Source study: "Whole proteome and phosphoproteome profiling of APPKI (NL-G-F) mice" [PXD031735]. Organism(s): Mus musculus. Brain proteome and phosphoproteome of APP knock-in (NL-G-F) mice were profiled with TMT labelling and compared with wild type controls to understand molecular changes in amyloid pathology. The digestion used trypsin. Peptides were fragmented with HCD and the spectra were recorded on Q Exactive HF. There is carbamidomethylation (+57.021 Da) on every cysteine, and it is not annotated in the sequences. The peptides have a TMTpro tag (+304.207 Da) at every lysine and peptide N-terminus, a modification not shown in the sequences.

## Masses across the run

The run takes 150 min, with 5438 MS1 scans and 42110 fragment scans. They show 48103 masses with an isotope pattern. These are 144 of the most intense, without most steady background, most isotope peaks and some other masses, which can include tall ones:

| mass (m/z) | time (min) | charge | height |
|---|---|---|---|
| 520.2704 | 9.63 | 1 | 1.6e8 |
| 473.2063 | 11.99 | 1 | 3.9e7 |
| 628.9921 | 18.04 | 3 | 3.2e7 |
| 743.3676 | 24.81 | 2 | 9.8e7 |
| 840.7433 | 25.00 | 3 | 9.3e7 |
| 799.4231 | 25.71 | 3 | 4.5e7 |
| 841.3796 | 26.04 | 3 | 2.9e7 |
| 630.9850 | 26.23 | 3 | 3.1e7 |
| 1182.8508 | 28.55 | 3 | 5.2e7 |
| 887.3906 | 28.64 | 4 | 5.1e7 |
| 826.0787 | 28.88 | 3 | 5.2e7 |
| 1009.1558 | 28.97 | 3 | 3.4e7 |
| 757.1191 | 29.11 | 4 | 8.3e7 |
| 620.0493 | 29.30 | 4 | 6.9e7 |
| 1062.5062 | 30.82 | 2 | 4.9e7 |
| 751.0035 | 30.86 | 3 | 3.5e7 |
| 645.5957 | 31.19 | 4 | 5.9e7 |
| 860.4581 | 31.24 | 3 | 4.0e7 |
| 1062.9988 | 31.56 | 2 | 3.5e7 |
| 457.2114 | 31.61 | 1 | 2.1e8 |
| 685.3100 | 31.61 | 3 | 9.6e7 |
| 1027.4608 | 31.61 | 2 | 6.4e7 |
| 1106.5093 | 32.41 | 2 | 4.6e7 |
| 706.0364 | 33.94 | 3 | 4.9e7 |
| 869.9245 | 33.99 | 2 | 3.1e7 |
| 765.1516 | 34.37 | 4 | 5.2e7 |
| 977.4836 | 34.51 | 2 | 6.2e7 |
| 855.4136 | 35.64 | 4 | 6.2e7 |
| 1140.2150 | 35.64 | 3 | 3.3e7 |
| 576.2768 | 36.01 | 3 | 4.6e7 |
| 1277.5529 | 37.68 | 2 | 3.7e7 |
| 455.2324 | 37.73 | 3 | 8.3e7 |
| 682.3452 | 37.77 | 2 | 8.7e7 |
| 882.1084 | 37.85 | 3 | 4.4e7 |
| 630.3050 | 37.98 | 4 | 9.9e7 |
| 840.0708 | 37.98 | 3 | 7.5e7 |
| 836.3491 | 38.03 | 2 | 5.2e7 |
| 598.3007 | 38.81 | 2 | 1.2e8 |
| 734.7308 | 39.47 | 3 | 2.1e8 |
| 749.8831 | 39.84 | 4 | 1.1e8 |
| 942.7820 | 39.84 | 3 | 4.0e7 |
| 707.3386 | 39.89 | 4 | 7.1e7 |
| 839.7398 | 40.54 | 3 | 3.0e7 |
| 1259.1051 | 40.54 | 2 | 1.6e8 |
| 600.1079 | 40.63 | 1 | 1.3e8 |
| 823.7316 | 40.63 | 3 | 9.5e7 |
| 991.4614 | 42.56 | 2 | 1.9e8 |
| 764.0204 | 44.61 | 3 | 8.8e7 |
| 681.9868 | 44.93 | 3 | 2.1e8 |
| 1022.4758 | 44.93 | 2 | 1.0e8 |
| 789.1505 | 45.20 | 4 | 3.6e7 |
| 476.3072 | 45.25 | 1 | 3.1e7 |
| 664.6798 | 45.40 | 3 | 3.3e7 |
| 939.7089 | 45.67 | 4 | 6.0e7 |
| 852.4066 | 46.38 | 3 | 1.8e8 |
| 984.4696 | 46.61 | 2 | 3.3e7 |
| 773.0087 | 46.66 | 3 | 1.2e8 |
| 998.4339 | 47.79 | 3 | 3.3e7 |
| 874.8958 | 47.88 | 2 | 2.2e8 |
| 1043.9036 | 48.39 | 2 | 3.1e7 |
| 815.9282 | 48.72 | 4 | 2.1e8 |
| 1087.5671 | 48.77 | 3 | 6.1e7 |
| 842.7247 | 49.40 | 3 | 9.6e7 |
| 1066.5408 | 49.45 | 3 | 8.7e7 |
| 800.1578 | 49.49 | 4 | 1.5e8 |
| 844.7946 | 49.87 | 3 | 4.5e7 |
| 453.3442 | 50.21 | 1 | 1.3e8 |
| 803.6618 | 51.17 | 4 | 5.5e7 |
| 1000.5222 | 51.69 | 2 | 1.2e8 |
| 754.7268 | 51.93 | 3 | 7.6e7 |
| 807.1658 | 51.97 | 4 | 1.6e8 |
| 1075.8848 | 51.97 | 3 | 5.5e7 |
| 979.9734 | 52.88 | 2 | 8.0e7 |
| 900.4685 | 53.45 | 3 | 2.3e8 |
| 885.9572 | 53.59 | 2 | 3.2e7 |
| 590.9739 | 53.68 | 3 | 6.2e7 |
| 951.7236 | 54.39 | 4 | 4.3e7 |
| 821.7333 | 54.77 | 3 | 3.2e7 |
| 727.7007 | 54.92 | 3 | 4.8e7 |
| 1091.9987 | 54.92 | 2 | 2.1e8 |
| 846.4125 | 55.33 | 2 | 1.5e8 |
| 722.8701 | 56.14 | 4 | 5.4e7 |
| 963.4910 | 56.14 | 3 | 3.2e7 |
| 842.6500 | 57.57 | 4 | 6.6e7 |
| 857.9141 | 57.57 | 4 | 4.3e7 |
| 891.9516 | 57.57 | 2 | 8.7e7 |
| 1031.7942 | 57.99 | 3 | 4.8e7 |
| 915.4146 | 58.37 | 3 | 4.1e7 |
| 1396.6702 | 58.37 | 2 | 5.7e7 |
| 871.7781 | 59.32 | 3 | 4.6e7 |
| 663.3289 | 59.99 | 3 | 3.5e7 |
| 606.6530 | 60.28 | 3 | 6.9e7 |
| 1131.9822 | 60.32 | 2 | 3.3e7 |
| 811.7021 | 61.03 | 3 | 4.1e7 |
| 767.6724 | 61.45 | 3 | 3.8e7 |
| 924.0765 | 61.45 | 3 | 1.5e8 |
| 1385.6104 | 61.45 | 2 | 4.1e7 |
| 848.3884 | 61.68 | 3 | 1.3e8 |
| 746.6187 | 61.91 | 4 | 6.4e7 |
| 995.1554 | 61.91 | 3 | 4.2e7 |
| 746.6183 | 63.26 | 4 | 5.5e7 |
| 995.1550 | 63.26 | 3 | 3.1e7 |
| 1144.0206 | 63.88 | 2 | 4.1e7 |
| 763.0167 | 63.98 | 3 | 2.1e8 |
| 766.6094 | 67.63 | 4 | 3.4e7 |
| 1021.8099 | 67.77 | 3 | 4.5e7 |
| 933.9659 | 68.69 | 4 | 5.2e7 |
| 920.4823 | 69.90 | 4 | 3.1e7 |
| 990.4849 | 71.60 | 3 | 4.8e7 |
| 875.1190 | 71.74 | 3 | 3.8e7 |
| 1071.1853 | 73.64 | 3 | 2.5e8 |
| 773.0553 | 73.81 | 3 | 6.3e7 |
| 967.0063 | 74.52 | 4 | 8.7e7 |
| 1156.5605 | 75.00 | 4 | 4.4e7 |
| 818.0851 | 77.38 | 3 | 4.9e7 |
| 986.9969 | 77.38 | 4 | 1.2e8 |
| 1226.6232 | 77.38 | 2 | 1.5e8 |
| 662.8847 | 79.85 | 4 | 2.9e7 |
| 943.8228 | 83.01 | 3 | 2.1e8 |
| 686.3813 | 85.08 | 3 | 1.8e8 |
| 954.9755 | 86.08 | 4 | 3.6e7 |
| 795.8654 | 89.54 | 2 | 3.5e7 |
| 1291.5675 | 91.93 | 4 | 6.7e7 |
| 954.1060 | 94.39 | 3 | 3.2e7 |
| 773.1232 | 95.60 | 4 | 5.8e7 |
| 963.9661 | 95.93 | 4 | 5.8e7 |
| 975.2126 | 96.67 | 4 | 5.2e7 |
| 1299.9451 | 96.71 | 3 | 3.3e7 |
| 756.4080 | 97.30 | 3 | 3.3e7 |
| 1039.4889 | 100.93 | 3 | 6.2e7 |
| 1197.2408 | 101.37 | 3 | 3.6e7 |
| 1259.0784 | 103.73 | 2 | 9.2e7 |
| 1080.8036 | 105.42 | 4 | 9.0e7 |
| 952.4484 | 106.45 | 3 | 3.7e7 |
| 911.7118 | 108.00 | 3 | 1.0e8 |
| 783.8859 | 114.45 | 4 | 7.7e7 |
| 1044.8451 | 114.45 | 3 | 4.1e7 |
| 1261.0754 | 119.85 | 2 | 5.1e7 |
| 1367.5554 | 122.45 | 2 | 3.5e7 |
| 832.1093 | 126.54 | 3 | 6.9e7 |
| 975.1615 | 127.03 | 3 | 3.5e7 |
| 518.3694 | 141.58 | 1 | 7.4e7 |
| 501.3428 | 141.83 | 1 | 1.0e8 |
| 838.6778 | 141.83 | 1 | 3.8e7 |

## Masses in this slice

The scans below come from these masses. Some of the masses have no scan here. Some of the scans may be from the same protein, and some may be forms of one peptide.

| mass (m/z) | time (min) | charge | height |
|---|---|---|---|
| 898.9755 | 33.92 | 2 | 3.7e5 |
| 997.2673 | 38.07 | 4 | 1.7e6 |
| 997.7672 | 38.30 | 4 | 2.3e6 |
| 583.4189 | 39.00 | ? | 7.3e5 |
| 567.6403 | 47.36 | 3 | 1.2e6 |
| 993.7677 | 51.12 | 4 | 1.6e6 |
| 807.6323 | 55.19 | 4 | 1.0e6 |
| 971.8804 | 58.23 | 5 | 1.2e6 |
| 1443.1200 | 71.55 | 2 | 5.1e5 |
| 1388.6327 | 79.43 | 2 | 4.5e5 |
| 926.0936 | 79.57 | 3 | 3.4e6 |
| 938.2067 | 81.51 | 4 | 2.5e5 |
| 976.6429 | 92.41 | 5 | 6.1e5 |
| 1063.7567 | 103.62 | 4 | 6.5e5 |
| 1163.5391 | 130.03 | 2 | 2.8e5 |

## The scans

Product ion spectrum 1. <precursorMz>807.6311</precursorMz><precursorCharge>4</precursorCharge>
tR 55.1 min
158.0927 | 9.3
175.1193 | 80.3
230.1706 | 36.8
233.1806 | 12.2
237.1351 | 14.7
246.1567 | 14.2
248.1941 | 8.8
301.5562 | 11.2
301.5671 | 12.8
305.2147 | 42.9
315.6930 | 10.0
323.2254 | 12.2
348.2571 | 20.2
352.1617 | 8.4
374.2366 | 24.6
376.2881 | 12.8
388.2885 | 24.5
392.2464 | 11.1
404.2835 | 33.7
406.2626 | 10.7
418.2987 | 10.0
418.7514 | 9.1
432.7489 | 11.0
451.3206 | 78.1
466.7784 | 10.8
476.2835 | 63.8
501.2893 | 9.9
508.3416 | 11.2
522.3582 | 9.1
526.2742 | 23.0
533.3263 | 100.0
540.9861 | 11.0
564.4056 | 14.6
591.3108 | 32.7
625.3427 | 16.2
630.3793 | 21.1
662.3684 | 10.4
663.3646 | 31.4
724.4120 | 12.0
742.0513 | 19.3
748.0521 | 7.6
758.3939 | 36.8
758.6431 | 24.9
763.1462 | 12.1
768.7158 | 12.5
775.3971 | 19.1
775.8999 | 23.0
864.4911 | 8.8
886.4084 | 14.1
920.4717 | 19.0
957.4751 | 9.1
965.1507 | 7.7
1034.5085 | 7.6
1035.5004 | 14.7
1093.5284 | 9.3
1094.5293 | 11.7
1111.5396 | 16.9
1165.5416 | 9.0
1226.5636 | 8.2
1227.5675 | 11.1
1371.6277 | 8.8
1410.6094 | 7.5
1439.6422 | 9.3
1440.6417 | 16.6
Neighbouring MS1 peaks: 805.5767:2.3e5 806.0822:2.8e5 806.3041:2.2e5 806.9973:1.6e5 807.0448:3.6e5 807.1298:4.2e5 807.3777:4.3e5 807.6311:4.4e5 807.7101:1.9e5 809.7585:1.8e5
Candidates, best first:
1. TQELRS(ph)AKDS(ph)DDEEEVVHVDR as its M+2 isotope (near certain)
Protein: Syntaxin-1B (Stx1b, P61264)
Annotation: y(1) = 175.1193; tag ion = 305.2147; b(3) = 663.3646; y(4) = 526.2742; y(9) = 1111.5396; y(5) = 625.3427; y(6) = 724.4120; y(9)-H2O isotope = 1094.5293; y(10) isotope = 1227.5675; b(5)^2 = 466.7784; b(1) = 406.2626; b(6)-H3PO4^2 = 501.2893; y(9)-H2O = 1093.5284; y(1)-NH3 = 158.0927; internal-HVD = 352.1617; y(10) = 1226.5636

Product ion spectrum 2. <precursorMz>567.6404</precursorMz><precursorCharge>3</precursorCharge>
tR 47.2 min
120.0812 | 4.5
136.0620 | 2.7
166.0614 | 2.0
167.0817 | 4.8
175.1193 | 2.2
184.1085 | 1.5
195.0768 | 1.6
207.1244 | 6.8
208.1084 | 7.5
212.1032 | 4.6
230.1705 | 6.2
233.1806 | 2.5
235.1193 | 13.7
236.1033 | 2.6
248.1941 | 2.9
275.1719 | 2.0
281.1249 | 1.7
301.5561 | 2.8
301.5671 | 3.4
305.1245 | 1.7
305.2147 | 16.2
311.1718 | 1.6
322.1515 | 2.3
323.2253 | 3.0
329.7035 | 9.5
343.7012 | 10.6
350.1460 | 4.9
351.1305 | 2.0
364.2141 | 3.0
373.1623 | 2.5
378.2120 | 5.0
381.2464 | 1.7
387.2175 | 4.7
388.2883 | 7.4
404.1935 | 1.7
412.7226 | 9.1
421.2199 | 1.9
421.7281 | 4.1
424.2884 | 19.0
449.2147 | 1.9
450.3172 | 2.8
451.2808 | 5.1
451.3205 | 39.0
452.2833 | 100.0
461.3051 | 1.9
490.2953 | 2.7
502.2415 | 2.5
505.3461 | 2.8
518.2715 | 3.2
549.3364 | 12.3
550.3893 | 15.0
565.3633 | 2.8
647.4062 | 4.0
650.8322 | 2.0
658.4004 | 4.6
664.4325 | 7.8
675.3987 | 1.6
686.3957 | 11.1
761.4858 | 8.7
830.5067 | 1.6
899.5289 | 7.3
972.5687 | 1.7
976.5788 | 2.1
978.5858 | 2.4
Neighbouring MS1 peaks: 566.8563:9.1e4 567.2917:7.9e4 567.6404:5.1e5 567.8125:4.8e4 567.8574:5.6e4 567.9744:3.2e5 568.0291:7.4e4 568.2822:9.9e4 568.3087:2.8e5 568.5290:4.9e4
Candidates, best first:
1. FPHSS(ph)PNVK (likely)
2. FPHS(ph)SPNVK (long shot)
Protein: Diacylglycerol kinase beta (Dgkb, Q6NS52)
Annotation (top candidate): b(1) = 452.2833; y(1) = 451.3205; a(1) = 424.2884; tag ion = 305.2147; y(2) = 550.3893; internal-PH = 235.1193; b(2) = 549.3364; b(3) = 686.3957; b(3)^2 = 343.7012; y(4) = 761.4858; y(3) = 664.4325; internal-PH-CO = 207.1244; b(4)-H2O^2 = 378.2120; b(4)^2 = 387.2175; internal-PN = 212.1032; a(3) = 658.4004; immonium F = 120.0812; b(5)-H3PO4^2 = 421.7281; y(3)-NH3 = 647.4062; internal-PHS = 322.1515; y(4)^2 = 381.2464; internal-PNV = 311.1718; y(5)-H3PO4 = 830.5067; internal-PN-CO = 184.1085

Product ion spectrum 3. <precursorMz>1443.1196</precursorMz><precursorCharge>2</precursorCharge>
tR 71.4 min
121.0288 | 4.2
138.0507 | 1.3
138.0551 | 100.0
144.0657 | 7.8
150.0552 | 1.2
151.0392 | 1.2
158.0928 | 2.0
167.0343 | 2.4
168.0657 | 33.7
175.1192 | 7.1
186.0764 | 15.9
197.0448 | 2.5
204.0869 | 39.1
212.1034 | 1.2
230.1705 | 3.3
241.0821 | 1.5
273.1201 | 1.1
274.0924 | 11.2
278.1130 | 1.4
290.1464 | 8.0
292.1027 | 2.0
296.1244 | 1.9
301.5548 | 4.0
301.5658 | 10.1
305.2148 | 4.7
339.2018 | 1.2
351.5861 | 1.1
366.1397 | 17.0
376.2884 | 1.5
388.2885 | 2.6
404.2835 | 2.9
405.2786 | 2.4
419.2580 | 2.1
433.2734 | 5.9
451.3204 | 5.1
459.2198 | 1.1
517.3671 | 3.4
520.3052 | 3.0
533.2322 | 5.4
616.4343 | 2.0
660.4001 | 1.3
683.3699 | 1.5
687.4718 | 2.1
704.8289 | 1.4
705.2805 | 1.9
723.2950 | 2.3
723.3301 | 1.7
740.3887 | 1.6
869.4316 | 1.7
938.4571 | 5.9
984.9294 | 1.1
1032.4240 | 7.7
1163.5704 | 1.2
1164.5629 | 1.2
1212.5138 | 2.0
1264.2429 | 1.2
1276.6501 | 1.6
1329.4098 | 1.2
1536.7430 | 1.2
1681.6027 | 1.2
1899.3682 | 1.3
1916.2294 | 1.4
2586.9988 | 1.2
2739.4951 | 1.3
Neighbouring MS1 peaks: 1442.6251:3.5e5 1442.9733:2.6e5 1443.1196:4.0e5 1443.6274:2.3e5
Candidates, best first:
1. QSYGES(ph)PQLLSPT(ph)PTEGDQDDR as its M+1 isotope (toss-up)
2. QSYGES(ph)PQLLS(ph)PTPTEGDQDDR as its M+1 isotope (toss-up)
Protein: Isoform 4 of Actin-binding LIM protein 2 (Ablim2, Q8BL65-4) (or a close relative)
Annotation (top candidate): y(2) = 290.1464; y(9) = 1032.4240; y(1) = 175.1192; b(6)-H3PO4 = 938.4571; b(1) = 433.2734; y(4) = 533.2322; tag ion = 305.2148; b(2) = 520.3052; a(1) = 405.2786; y(11)-H3PO4 = 1212.5138; y(1)-NH3 = 158.0928; y(6) = 705.2805; b(5) = 869.4316; b(9)-H3PO4 = 1276.6501; b(4) = 740.3887; b(3) = 683.3699; b(8)-H3PO4 = 1163.5704; y(2)-NH3 = 273.1201

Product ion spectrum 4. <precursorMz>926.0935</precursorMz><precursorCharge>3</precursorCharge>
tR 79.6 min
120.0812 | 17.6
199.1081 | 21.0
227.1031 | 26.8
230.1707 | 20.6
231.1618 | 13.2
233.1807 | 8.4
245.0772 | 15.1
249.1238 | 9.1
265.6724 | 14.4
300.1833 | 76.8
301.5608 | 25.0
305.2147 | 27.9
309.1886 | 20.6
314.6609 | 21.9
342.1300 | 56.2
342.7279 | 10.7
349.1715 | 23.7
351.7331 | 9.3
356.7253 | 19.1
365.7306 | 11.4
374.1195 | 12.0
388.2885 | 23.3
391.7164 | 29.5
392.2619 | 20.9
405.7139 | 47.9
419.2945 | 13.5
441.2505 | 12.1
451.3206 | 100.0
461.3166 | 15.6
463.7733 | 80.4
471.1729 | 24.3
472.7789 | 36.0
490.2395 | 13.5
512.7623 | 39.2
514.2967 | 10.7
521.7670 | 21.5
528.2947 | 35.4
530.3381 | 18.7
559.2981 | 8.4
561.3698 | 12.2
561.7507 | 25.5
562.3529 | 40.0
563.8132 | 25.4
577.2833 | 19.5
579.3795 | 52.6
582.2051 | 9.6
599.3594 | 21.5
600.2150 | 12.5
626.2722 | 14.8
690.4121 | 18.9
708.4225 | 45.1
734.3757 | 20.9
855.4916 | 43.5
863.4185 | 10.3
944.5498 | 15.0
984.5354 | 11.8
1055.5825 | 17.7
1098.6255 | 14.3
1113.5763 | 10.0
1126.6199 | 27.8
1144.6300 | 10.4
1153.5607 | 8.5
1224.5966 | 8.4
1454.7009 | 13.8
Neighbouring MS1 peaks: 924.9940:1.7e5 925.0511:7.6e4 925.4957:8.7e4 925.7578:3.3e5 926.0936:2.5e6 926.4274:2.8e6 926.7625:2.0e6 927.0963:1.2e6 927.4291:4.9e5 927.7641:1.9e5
Candidates, best first:
1. RS(ph)S(ph)LVDEAPEDEEFEQK (near certain)
Protein: Pericentriolar material 1 protein (Pcm1, Q9R0L6)
Annotation: y(1) = 451.3206; internal-PED = 342.1300; y(2) = 579.3795; b(4)-H3PO4^2 = 405.7139; y(3) = 708.4225; y(4) = 855.4916; y(2)-NH3 = 562.3529; b(6)-H3PO4^2 = 512.7623; tag ion = 305.2147; internal-PE = 227.1031; b(6)^2 = 561.7507; internal-PEDE = 471.1729; b(3)-H3PO4^2 = 349.1715; b(2)^2 = 314.6609; internal-PE-CO = 199.1081; b(7)-H3PO4^2 = 577.2833; y(3)-H2O = 690.4121; b(2)-H3PO4 = 530.3381; immonium F = 120.0812; b(1) = 461.3166; internal-DE = 245.0772; b(7)^2 = 626.2722; b(2)-H3PO4^2 = 265.6724; y(9) = 1454.7009; b(1)^2 = 231.1618; internal-PEDEE = 600.2150; y(2)-H2O = 561.3698; internal-EDE = 374.1195; y(5) = 984.5354; y(6) = 1113.5763; b(7)-H3PO4 = 1153.5607; b(8)-H3PO4 = 1224.5966

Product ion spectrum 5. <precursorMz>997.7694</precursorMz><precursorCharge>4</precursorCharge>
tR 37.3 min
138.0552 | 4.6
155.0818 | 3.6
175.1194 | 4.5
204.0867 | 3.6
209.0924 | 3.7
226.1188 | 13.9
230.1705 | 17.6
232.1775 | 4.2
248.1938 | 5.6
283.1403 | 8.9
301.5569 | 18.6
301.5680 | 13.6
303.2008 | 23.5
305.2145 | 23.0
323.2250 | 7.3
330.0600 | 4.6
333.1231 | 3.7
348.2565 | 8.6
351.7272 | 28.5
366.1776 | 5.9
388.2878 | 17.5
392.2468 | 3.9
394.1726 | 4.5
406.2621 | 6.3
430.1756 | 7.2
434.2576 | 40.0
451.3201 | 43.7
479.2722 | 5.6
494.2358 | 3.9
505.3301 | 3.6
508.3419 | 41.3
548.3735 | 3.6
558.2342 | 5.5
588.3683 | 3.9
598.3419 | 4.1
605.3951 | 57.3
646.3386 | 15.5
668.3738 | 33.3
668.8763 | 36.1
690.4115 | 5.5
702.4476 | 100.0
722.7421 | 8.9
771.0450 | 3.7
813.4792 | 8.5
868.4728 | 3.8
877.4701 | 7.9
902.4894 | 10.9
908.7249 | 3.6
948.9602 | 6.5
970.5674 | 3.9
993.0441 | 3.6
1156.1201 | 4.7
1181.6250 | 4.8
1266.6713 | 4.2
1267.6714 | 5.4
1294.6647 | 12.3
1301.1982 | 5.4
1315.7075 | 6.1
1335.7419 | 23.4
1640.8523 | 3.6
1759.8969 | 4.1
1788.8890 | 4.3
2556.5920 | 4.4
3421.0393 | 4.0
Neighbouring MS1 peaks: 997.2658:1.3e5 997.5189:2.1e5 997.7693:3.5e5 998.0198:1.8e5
Candidates, best first:
1. EPDSSKT(ph)PPQRPPPQGGPGQPQGM(ox)QPPGK as its M+2 isotope (toss-up)
2. EPDS(ph)SKTPPQRPPPQGGPGQPQGM(ox)QPPGK as its M+2 isotope (long shot)
3. EPDSS(ph)KTPPQRPPPQGGPGQPQGM(ox)QPPGK as its M+2 isotope (long shot)
Protein: Synapsin-2 (Syn2, Q64332)
Annotation (top candidate): y(4) = 702.4476; y(3) = 605.3951; y(1) = 451.3201; y(2) = 508.3419; b(1) = 434.2576; b(7)-H3PO4^2 isotope = 668.8763; b(7)-H3PO4^2 = 668.3738; y(4)^2 = 351.7272; y(3)^2 = 303.2008; b(7)-H3PO4 = 1335.7419; tag ion = 305.2145; b(3) = 646.3386; internal-PQ = 226.1188; internal-PQG = 283.1403; y(5)-NH3 = 813.4792; internal-PQGM(ox) = 430.1756; a(1) = 406.2621; internal-PPQR = 479.2722; internal-PQGM(ox)Q = 558.2342; y(7)-CH4SO = 970.5674; y(3)-NH3 = 588.3683; internal-PQGGPG = 494.2358; internal-QGM(ox) = 333.1231; internal-GP = 155.0818

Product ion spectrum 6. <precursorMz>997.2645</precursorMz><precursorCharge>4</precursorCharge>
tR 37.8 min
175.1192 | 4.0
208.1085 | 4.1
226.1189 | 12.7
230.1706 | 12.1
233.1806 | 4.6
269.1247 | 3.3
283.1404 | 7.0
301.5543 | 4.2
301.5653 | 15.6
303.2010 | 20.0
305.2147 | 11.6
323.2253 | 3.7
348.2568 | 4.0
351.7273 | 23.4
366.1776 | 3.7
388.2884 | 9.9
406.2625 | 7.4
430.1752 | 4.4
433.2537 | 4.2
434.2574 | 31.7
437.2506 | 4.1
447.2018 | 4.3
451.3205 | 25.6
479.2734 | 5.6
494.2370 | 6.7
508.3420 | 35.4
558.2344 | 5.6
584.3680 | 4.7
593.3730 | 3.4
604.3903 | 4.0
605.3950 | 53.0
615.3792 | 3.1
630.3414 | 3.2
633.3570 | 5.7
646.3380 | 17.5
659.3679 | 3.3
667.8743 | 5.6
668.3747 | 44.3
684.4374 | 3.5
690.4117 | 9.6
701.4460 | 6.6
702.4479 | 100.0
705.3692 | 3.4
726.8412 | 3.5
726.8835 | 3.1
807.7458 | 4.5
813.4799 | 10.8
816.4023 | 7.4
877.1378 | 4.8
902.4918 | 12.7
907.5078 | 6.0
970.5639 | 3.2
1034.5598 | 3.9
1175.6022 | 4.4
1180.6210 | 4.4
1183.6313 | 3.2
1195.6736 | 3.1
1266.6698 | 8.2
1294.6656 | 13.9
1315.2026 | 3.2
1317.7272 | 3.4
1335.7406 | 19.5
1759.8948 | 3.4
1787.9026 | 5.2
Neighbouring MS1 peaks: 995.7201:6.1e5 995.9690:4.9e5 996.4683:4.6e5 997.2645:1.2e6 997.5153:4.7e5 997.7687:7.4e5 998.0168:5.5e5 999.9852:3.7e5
Candidates, best first:
1. EPDSSKT(ph)PPQRPPPQGGPGQPQGM(ox)QPPGK (likely)
2. EPDS(ph)SKTPPQRPPPQGGPGQPQGM(ox)QPPGK (long shot)
3. EPDSS(ph)KTPPQRPPPQGGPGQPQGM(ox)QPPGK (long shot)
Protein: Synapsin-2 (Syn2, Q64332)
Annotation (top candidate): y(4) = 702.4479; y(3) = 605.3950; b(7)-H3PO4^2 = 668.3747; y(2) = 508.3420; b(1) = 434.2574; y(1) = 451.3205; y(4)^2 = 351.7273; y(3)^2 = 303.2010; b(7)-H3PO4 = 1335.7406; b(3) = 646.3380; internal-PQ = 226.1189; tag ion = 305.2147; y(5)-NH3 = 813.4799; a(1) = 406.2625; internal-PQG = 283.1404; internal-PQGGPG = 494.2370; b(11)-H3PO4^2 = 907.5078; internal-PPQR = 479.2734; internal-PQGM(ox)Q = 558.2344; internal-PQGM(ox) = 430.1752; y(7) = 1034.5598; y(4)-H2O = 684.4374; internal-GGPG = 269.1247; y(9)^2 = 630.3414; b(20)-H3PO4^2 = 1315.2026; y(7)-CH4SO = 970.5639; y(9)-CH4SO = 1195.6736

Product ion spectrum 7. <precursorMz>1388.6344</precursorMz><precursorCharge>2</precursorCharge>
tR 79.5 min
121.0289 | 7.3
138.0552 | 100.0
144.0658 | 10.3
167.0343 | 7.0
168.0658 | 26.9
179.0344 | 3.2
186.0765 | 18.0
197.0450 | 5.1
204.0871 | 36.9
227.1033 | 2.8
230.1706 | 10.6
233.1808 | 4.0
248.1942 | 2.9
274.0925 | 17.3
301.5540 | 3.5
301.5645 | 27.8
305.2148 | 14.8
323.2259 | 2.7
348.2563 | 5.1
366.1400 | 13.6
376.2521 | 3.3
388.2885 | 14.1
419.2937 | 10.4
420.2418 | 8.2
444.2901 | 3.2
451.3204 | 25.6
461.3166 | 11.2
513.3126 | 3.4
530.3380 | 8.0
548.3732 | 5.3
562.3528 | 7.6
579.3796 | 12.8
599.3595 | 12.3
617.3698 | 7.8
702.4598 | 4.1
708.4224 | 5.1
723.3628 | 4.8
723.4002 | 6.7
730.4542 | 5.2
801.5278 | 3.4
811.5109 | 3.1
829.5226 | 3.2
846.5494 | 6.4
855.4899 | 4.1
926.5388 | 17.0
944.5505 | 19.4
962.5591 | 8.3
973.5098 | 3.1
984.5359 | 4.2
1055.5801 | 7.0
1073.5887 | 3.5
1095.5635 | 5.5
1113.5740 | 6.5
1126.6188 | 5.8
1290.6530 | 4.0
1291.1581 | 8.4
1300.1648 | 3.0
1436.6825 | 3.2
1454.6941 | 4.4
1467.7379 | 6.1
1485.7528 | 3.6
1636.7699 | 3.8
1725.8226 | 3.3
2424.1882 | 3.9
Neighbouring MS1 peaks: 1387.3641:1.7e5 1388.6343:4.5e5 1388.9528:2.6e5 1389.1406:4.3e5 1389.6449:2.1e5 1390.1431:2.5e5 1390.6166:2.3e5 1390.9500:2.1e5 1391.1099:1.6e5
Same neutral mass as scan 4, at another charge and at about the same time. Recurring here: that scan's b(1), y(1), y(2), y(3), y(4), y(5), y(6) and y(9).
Candidates, best first:
1. RS(ph)S(ph)LVDEAPEDEEFEQK (near certain)
Protein: Pericentriolar material 1 protein (Pcm1, Q9R0L6)
Annotation: y(1) = 451.3204; tag ion = 305.2148; y(2) = 579.3796; b(1) = 461.3166; b(2)-H3PO4 = 530.3380; y(2)-NH3 = 562.3528; y(6) = 1113.5740; y(6)-H2O = 1095.5635; y(3) = 708.4224; y(9) = 1454.6941; y(5) = 984.5359; y(4) = 855.4899; y(11)-H2O = 1636.7699; y(9)-H2O = 1436.6825

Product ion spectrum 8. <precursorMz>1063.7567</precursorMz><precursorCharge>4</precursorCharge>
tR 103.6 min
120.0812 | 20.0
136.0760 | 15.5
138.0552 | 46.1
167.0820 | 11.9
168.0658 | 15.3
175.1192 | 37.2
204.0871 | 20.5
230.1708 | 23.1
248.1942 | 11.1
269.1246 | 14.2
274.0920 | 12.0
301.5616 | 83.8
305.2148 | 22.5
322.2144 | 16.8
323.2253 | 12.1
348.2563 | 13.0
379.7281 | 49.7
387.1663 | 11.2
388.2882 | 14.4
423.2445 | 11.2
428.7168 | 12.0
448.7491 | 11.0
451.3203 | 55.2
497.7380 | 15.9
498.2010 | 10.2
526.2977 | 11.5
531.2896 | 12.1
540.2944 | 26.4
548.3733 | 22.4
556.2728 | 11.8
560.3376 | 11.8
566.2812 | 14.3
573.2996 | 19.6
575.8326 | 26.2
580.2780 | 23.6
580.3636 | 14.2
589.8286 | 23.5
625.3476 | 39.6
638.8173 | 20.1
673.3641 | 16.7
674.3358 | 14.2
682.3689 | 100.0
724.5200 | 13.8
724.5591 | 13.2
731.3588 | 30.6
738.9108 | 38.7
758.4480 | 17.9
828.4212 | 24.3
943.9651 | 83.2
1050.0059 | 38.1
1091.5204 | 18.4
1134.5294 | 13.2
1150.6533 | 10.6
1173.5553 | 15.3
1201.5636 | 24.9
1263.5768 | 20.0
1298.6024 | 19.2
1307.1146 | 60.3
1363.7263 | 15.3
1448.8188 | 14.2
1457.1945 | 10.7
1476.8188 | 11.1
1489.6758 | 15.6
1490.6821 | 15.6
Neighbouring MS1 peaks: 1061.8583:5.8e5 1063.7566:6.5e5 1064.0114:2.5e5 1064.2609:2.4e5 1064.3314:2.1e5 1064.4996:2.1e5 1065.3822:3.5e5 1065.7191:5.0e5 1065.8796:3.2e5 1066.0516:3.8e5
Candidates, best first: no reliable match

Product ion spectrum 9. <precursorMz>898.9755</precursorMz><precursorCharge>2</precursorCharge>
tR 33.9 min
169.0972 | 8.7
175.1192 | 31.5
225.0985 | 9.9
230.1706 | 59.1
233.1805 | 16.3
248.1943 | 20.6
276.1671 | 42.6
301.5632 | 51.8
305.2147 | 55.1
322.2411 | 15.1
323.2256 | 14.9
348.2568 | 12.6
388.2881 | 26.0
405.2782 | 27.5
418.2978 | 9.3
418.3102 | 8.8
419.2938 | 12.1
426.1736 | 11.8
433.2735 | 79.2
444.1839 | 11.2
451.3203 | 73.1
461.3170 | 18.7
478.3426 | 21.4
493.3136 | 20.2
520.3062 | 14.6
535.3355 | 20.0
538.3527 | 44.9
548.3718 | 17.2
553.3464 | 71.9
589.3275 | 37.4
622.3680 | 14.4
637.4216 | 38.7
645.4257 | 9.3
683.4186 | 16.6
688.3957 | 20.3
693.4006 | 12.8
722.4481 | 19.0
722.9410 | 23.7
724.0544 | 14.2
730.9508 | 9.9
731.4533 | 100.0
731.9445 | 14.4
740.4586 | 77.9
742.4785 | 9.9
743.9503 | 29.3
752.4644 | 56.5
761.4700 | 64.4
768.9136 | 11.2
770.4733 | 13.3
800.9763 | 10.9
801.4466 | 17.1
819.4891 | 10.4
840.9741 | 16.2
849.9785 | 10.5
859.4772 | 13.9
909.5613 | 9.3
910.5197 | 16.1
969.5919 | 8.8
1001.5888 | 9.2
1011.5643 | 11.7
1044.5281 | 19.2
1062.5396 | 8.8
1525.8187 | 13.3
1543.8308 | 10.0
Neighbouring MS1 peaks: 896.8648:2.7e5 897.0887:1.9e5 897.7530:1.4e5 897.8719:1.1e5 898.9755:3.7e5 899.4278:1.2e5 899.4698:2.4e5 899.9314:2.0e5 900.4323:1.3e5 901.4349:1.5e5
Candidates, best first:
1. QSS(ph)VTGTDVSK (very likely)
Protein: Rho GTPase-activating protein 20 (Arhgap20, Q6IFT4)
Annotation: b(1) = 433.2735; y(1) = 451.3203; tag ion = 305.2147; y(2) = 538.3527; y(3) = 637.4216; b(3)-H3PO4 = 589.3275; a(1) = 405.2782; b(4)-H3PO4 = 688.3957; y(6) = 910.5197; b(2) = 520.3062; y(7) = 1011.5643; parent-H3PO4^2 = 849.9785; b(8)-H3PO4 = 1062.5396

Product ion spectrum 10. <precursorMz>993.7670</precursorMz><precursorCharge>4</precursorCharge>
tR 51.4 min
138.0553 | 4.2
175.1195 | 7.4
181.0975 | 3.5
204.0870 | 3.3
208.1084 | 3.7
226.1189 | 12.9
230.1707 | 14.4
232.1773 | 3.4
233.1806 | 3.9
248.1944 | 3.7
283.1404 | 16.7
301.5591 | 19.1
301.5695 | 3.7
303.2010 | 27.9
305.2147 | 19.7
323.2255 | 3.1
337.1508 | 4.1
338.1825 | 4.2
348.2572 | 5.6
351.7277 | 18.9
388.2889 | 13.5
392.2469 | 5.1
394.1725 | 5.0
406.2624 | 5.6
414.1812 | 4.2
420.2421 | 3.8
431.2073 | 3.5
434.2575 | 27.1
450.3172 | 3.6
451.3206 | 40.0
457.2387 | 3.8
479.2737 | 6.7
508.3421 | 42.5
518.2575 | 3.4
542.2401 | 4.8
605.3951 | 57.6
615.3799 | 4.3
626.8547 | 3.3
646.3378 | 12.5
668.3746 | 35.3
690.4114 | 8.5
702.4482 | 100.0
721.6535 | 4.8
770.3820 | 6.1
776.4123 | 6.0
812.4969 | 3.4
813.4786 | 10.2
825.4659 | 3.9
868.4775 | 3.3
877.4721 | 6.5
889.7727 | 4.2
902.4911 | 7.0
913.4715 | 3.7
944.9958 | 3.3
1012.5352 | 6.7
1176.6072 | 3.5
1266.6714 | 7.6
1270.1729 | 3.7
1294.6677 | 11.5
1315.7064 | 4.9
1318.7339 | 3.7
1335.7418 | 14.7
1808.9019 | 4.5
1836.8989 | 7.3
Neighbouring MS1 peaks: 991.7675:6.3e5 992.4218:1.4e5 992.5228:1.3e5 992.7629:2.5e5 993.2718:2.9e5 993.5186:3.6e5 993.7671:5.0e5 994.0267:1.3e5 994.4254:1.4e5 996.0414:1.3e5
Candidates, best first:
1. EPDSSKT(ph)PPQRPPPQGGPGQPQGMQPPGK as its M+2 isotope (long shot)
2. EPDSSKT(ph)PPQRPPPQ(deam)GGPGQPQGMQPPGK as its M+1 isotope (long shot)
3. EPDSSKT(ph)PPQ(deam)RPPPQGGPGQPQGMQPPGK as its M+1 isotope (long shot)
4. EPDSSKT(ph)PPQRPPPQGGPGQ(deam)PQGMQPPGK as its M+1 isotope (long shot)
Protein: Synapsin-2 (Syn2, Q64332), if the peptide is right
Annotation (top candidate): y(4) = 702.4482; y(3) = 605.3951; y(2) = 508.3421; y(1) = 451.3206; b(7)-H3PO4^2 = 668.3746; y(3)^2 = 303.2010; b(1) = 434.2575; tag ion = 305.2147; y(4)^2 = 351.7277; internal-PQG = 283.1404; b(7)-H3PO4 = 1335.7418; internal-PQ = 226.1189; b(3) = 646.3378; y(5)-NH3 = 813.4786; internal-PPQR = 479.2737; a(1) = 406.2624; internal-PQGMQ = 542.2401; internal-PQGM = 414.1812; b(6)^2 = 626.8547

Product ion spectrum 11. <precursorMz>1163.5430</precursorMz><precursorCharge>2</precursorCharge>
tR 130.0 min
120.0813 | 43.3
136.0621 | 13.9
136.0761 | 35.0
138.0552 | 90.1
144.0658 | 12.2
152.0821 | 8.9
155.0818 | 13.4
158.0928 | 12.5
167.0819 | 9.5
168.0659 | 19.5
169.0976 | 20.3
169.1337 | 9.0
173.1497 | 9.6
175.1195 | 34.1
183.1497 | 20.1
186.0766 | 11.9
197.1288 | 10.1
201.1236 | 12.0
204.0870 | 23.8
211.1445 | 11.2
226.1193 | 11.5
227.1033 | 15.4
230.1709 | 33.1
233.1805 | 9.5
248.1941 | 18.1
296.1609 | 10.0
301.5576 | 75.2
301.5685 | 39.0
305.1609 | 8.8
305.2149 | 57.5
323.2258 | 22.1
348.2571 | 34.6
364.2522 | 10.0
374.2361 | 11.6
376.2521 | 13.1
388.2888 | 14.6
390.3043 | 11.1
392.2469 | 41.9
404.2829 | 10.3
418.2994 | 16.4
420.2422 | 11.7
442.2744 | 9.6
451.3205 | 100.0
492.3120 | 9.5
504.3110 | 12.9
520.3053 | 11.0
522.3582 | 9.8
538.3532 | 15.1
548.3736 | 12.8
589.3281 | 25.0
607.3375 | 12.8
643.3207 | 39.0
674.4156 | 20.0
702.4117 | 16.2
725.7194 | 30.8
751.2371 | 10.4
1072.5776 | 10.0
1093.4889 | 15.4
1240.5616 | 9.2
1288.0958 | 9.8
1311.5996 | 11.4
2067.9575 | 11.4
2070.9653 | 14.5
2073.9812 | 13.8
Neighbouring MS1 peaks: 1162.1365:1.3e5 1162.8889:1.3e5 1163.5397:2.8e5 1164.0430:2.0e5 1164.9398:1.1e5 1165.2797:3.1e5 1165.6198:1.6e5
Candidates, best first:
1. SQSLT(ph)NAFSFSESSFFR (very likely)
2. SQS(ph)LTNAFSFSESSFFR (long shot)
Protein: Synapsin-2 (Syn2, Q64332)
Annotation (top candidate): tag ion = 305.2149; immonium F = 120.0813; b(1) = 392.2469; y(5) = 643.3207; y(1) = 175.1195; b(3)-H2O = 589.3281; b(4)-H2O = 702.4117; y(9) = 1093.4889; b(3) = 607.3375; y(1)-NH3 = 158.0928; y(11) = 1311.5996; b(2) = 520.3053; a(1) = 364.2522; a(2) = 492.3120; y(10) = 1240.5616; y(2)-NH3 = 305.1609

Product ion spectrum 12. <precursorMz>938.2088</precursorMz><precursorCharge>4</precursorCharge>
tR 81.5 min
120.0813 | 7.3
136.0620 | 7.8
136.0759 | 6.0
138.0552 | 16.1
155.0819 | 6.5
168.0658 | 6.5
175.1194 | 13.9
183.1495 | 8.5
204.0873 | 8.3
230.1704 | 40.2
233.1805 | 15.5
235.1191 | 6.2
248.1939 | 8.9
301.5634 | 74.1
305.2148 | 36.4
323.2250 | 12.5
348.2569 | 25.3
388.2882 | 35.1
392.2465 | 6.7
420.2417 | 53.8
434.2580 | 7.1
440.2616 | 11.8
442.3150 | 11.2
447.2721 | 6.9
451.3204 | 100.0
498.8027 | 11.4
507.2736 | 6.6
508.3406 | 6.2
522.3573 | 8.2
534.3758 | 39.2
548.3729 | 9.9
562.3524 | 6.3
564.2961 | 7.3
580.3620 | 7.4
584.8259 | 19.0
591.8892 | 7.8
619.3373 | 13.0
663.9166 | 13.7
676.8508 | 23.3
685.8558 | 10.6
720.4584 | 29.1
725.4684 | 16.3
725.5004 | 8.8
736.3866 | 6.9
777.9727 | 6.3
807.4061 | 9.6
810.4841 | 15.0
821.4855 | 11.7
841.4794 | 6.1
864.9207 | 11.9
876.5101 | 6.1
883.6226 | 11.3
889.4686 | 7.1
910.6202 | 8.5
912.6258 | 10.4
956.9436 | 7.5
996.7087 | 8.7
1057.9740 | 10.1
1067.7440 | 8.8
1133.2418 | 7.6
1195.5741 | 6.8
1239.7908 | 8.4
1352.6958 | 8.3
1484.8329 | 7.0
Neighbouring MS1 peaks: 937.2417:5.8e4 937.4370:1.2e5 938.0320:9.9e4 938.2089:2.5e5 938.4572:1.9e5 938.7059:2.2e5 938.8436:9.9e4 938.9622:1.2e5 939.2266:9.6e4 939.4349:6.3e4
Candidates, best first:
1. DSGKGDS(ph)DFNDS(ph)DSDISGDALKK (likely)
2. DSGKGDS(ph)DFNDSDS(ph)DISGDALKK (long shot)
Protein: Protocadherin-8 (Pcdh8, Q7TSK3)
Annotation (top candidate): y(1) = 451.3204; b(1) = 420.2417; y(4)^2 = 534.3758; tag ion = 305.2148; y(8)^2 = 720.4584; b(8)-H3PO4^2 = 676.8508; b(6)^2 = 584.8259; y(7)^2 = 663.9166; b(7)-H3PO4^2 = 619.3373; b(11)-H3PO4^2 = 864.9207; y(10)^2 = 821.4855; b(4)^2 = 498.8027; y(2) = 883.6226; y(2)^2 = 442.3150; b(10)-H3PO4^2 = 807.4061; y(4) = 1067.7440; y(3) = 996.7087; y(6) = 1239.7908; b(8)-H3PO4 = 1352.6958; y(5)^2 = 591.8892; b(3) = 564.2961; immonium F = 120.0813; a(1) = 392.2465; b(2) = 507.2736; y(9)^2 = 777.9727

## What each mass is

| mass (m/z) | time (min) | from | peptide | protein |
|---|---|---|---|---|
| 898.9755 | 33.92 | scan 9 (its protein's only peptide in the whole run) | QSS(ph)VTGTDVSK | Arhgap20 (rests on one peptide) |
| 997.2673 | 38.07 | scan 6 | EPDSSKT(ph)PPQRPPPQGGPGQPQGM(ox)QPPGK (site uncertain) | Syn2 |
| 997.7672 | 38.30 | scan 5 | EPDSSKT(ph)PPQRPPPQGGPGQPQGM(ox)QPPGK as its M+2 isotope (site uncertain) | Syn2 |
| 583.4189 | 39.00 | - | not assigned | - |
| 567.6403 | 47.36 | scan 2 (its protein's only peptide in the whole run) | FPHSS(ph)PNVK (site uncertain) | Dgkb (rests on one peptide) |
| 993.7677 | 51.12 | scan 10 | EPDSSKT(ph)PPQRPPPQGGPGQPQGMQPPGK as its M+2 isotope (only a guess) | Syn2, if the peptide is right |
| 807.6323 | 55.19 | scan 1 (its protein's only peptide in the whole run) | TQELRS(ph)AKDS(ph)DDEEEVVHVDR as its M+2 isotope | Stx1b (rests on one peptide) |
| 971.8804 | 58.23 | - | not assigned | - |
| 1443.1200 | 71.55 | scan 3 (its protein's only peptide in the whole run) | QSYGES(ph)PQLLSPT(ph)PTEGDQDDR as its M+1 isotope (site uncertain) | Ablim2 (or a close relative) (rests on one peptide) |
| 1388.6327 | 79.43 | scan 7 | RS(ph)S(ph)LVDEAPEDEEFEQK | Pcm1 |
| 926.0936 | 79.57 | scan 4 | RS(ph)S(ph)LVDEAPEDEEFEQK | Pcm1 |
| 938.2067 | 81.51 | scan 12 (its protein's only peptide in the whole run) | DSGKGDS(ph)DFNDS(ph)DSDISGDALKK (site uncertain) | Pcdh8 (rests on one peptide) |
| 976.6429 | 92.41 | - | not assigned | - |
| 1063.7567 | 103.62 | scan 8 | not assigned | - |
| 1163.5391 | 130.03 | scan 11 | SQSLT(ph)NAFSFSESSFFR (site uncertain) | Syn2 |

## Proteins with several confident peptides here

- Scans 5, 6 and 11: 2 peptides of Synapsin-2 (Syn2, Q64332). These scans cover residues 443-471 and 544-560 of its 586 residues. Scan 10 may belong here too.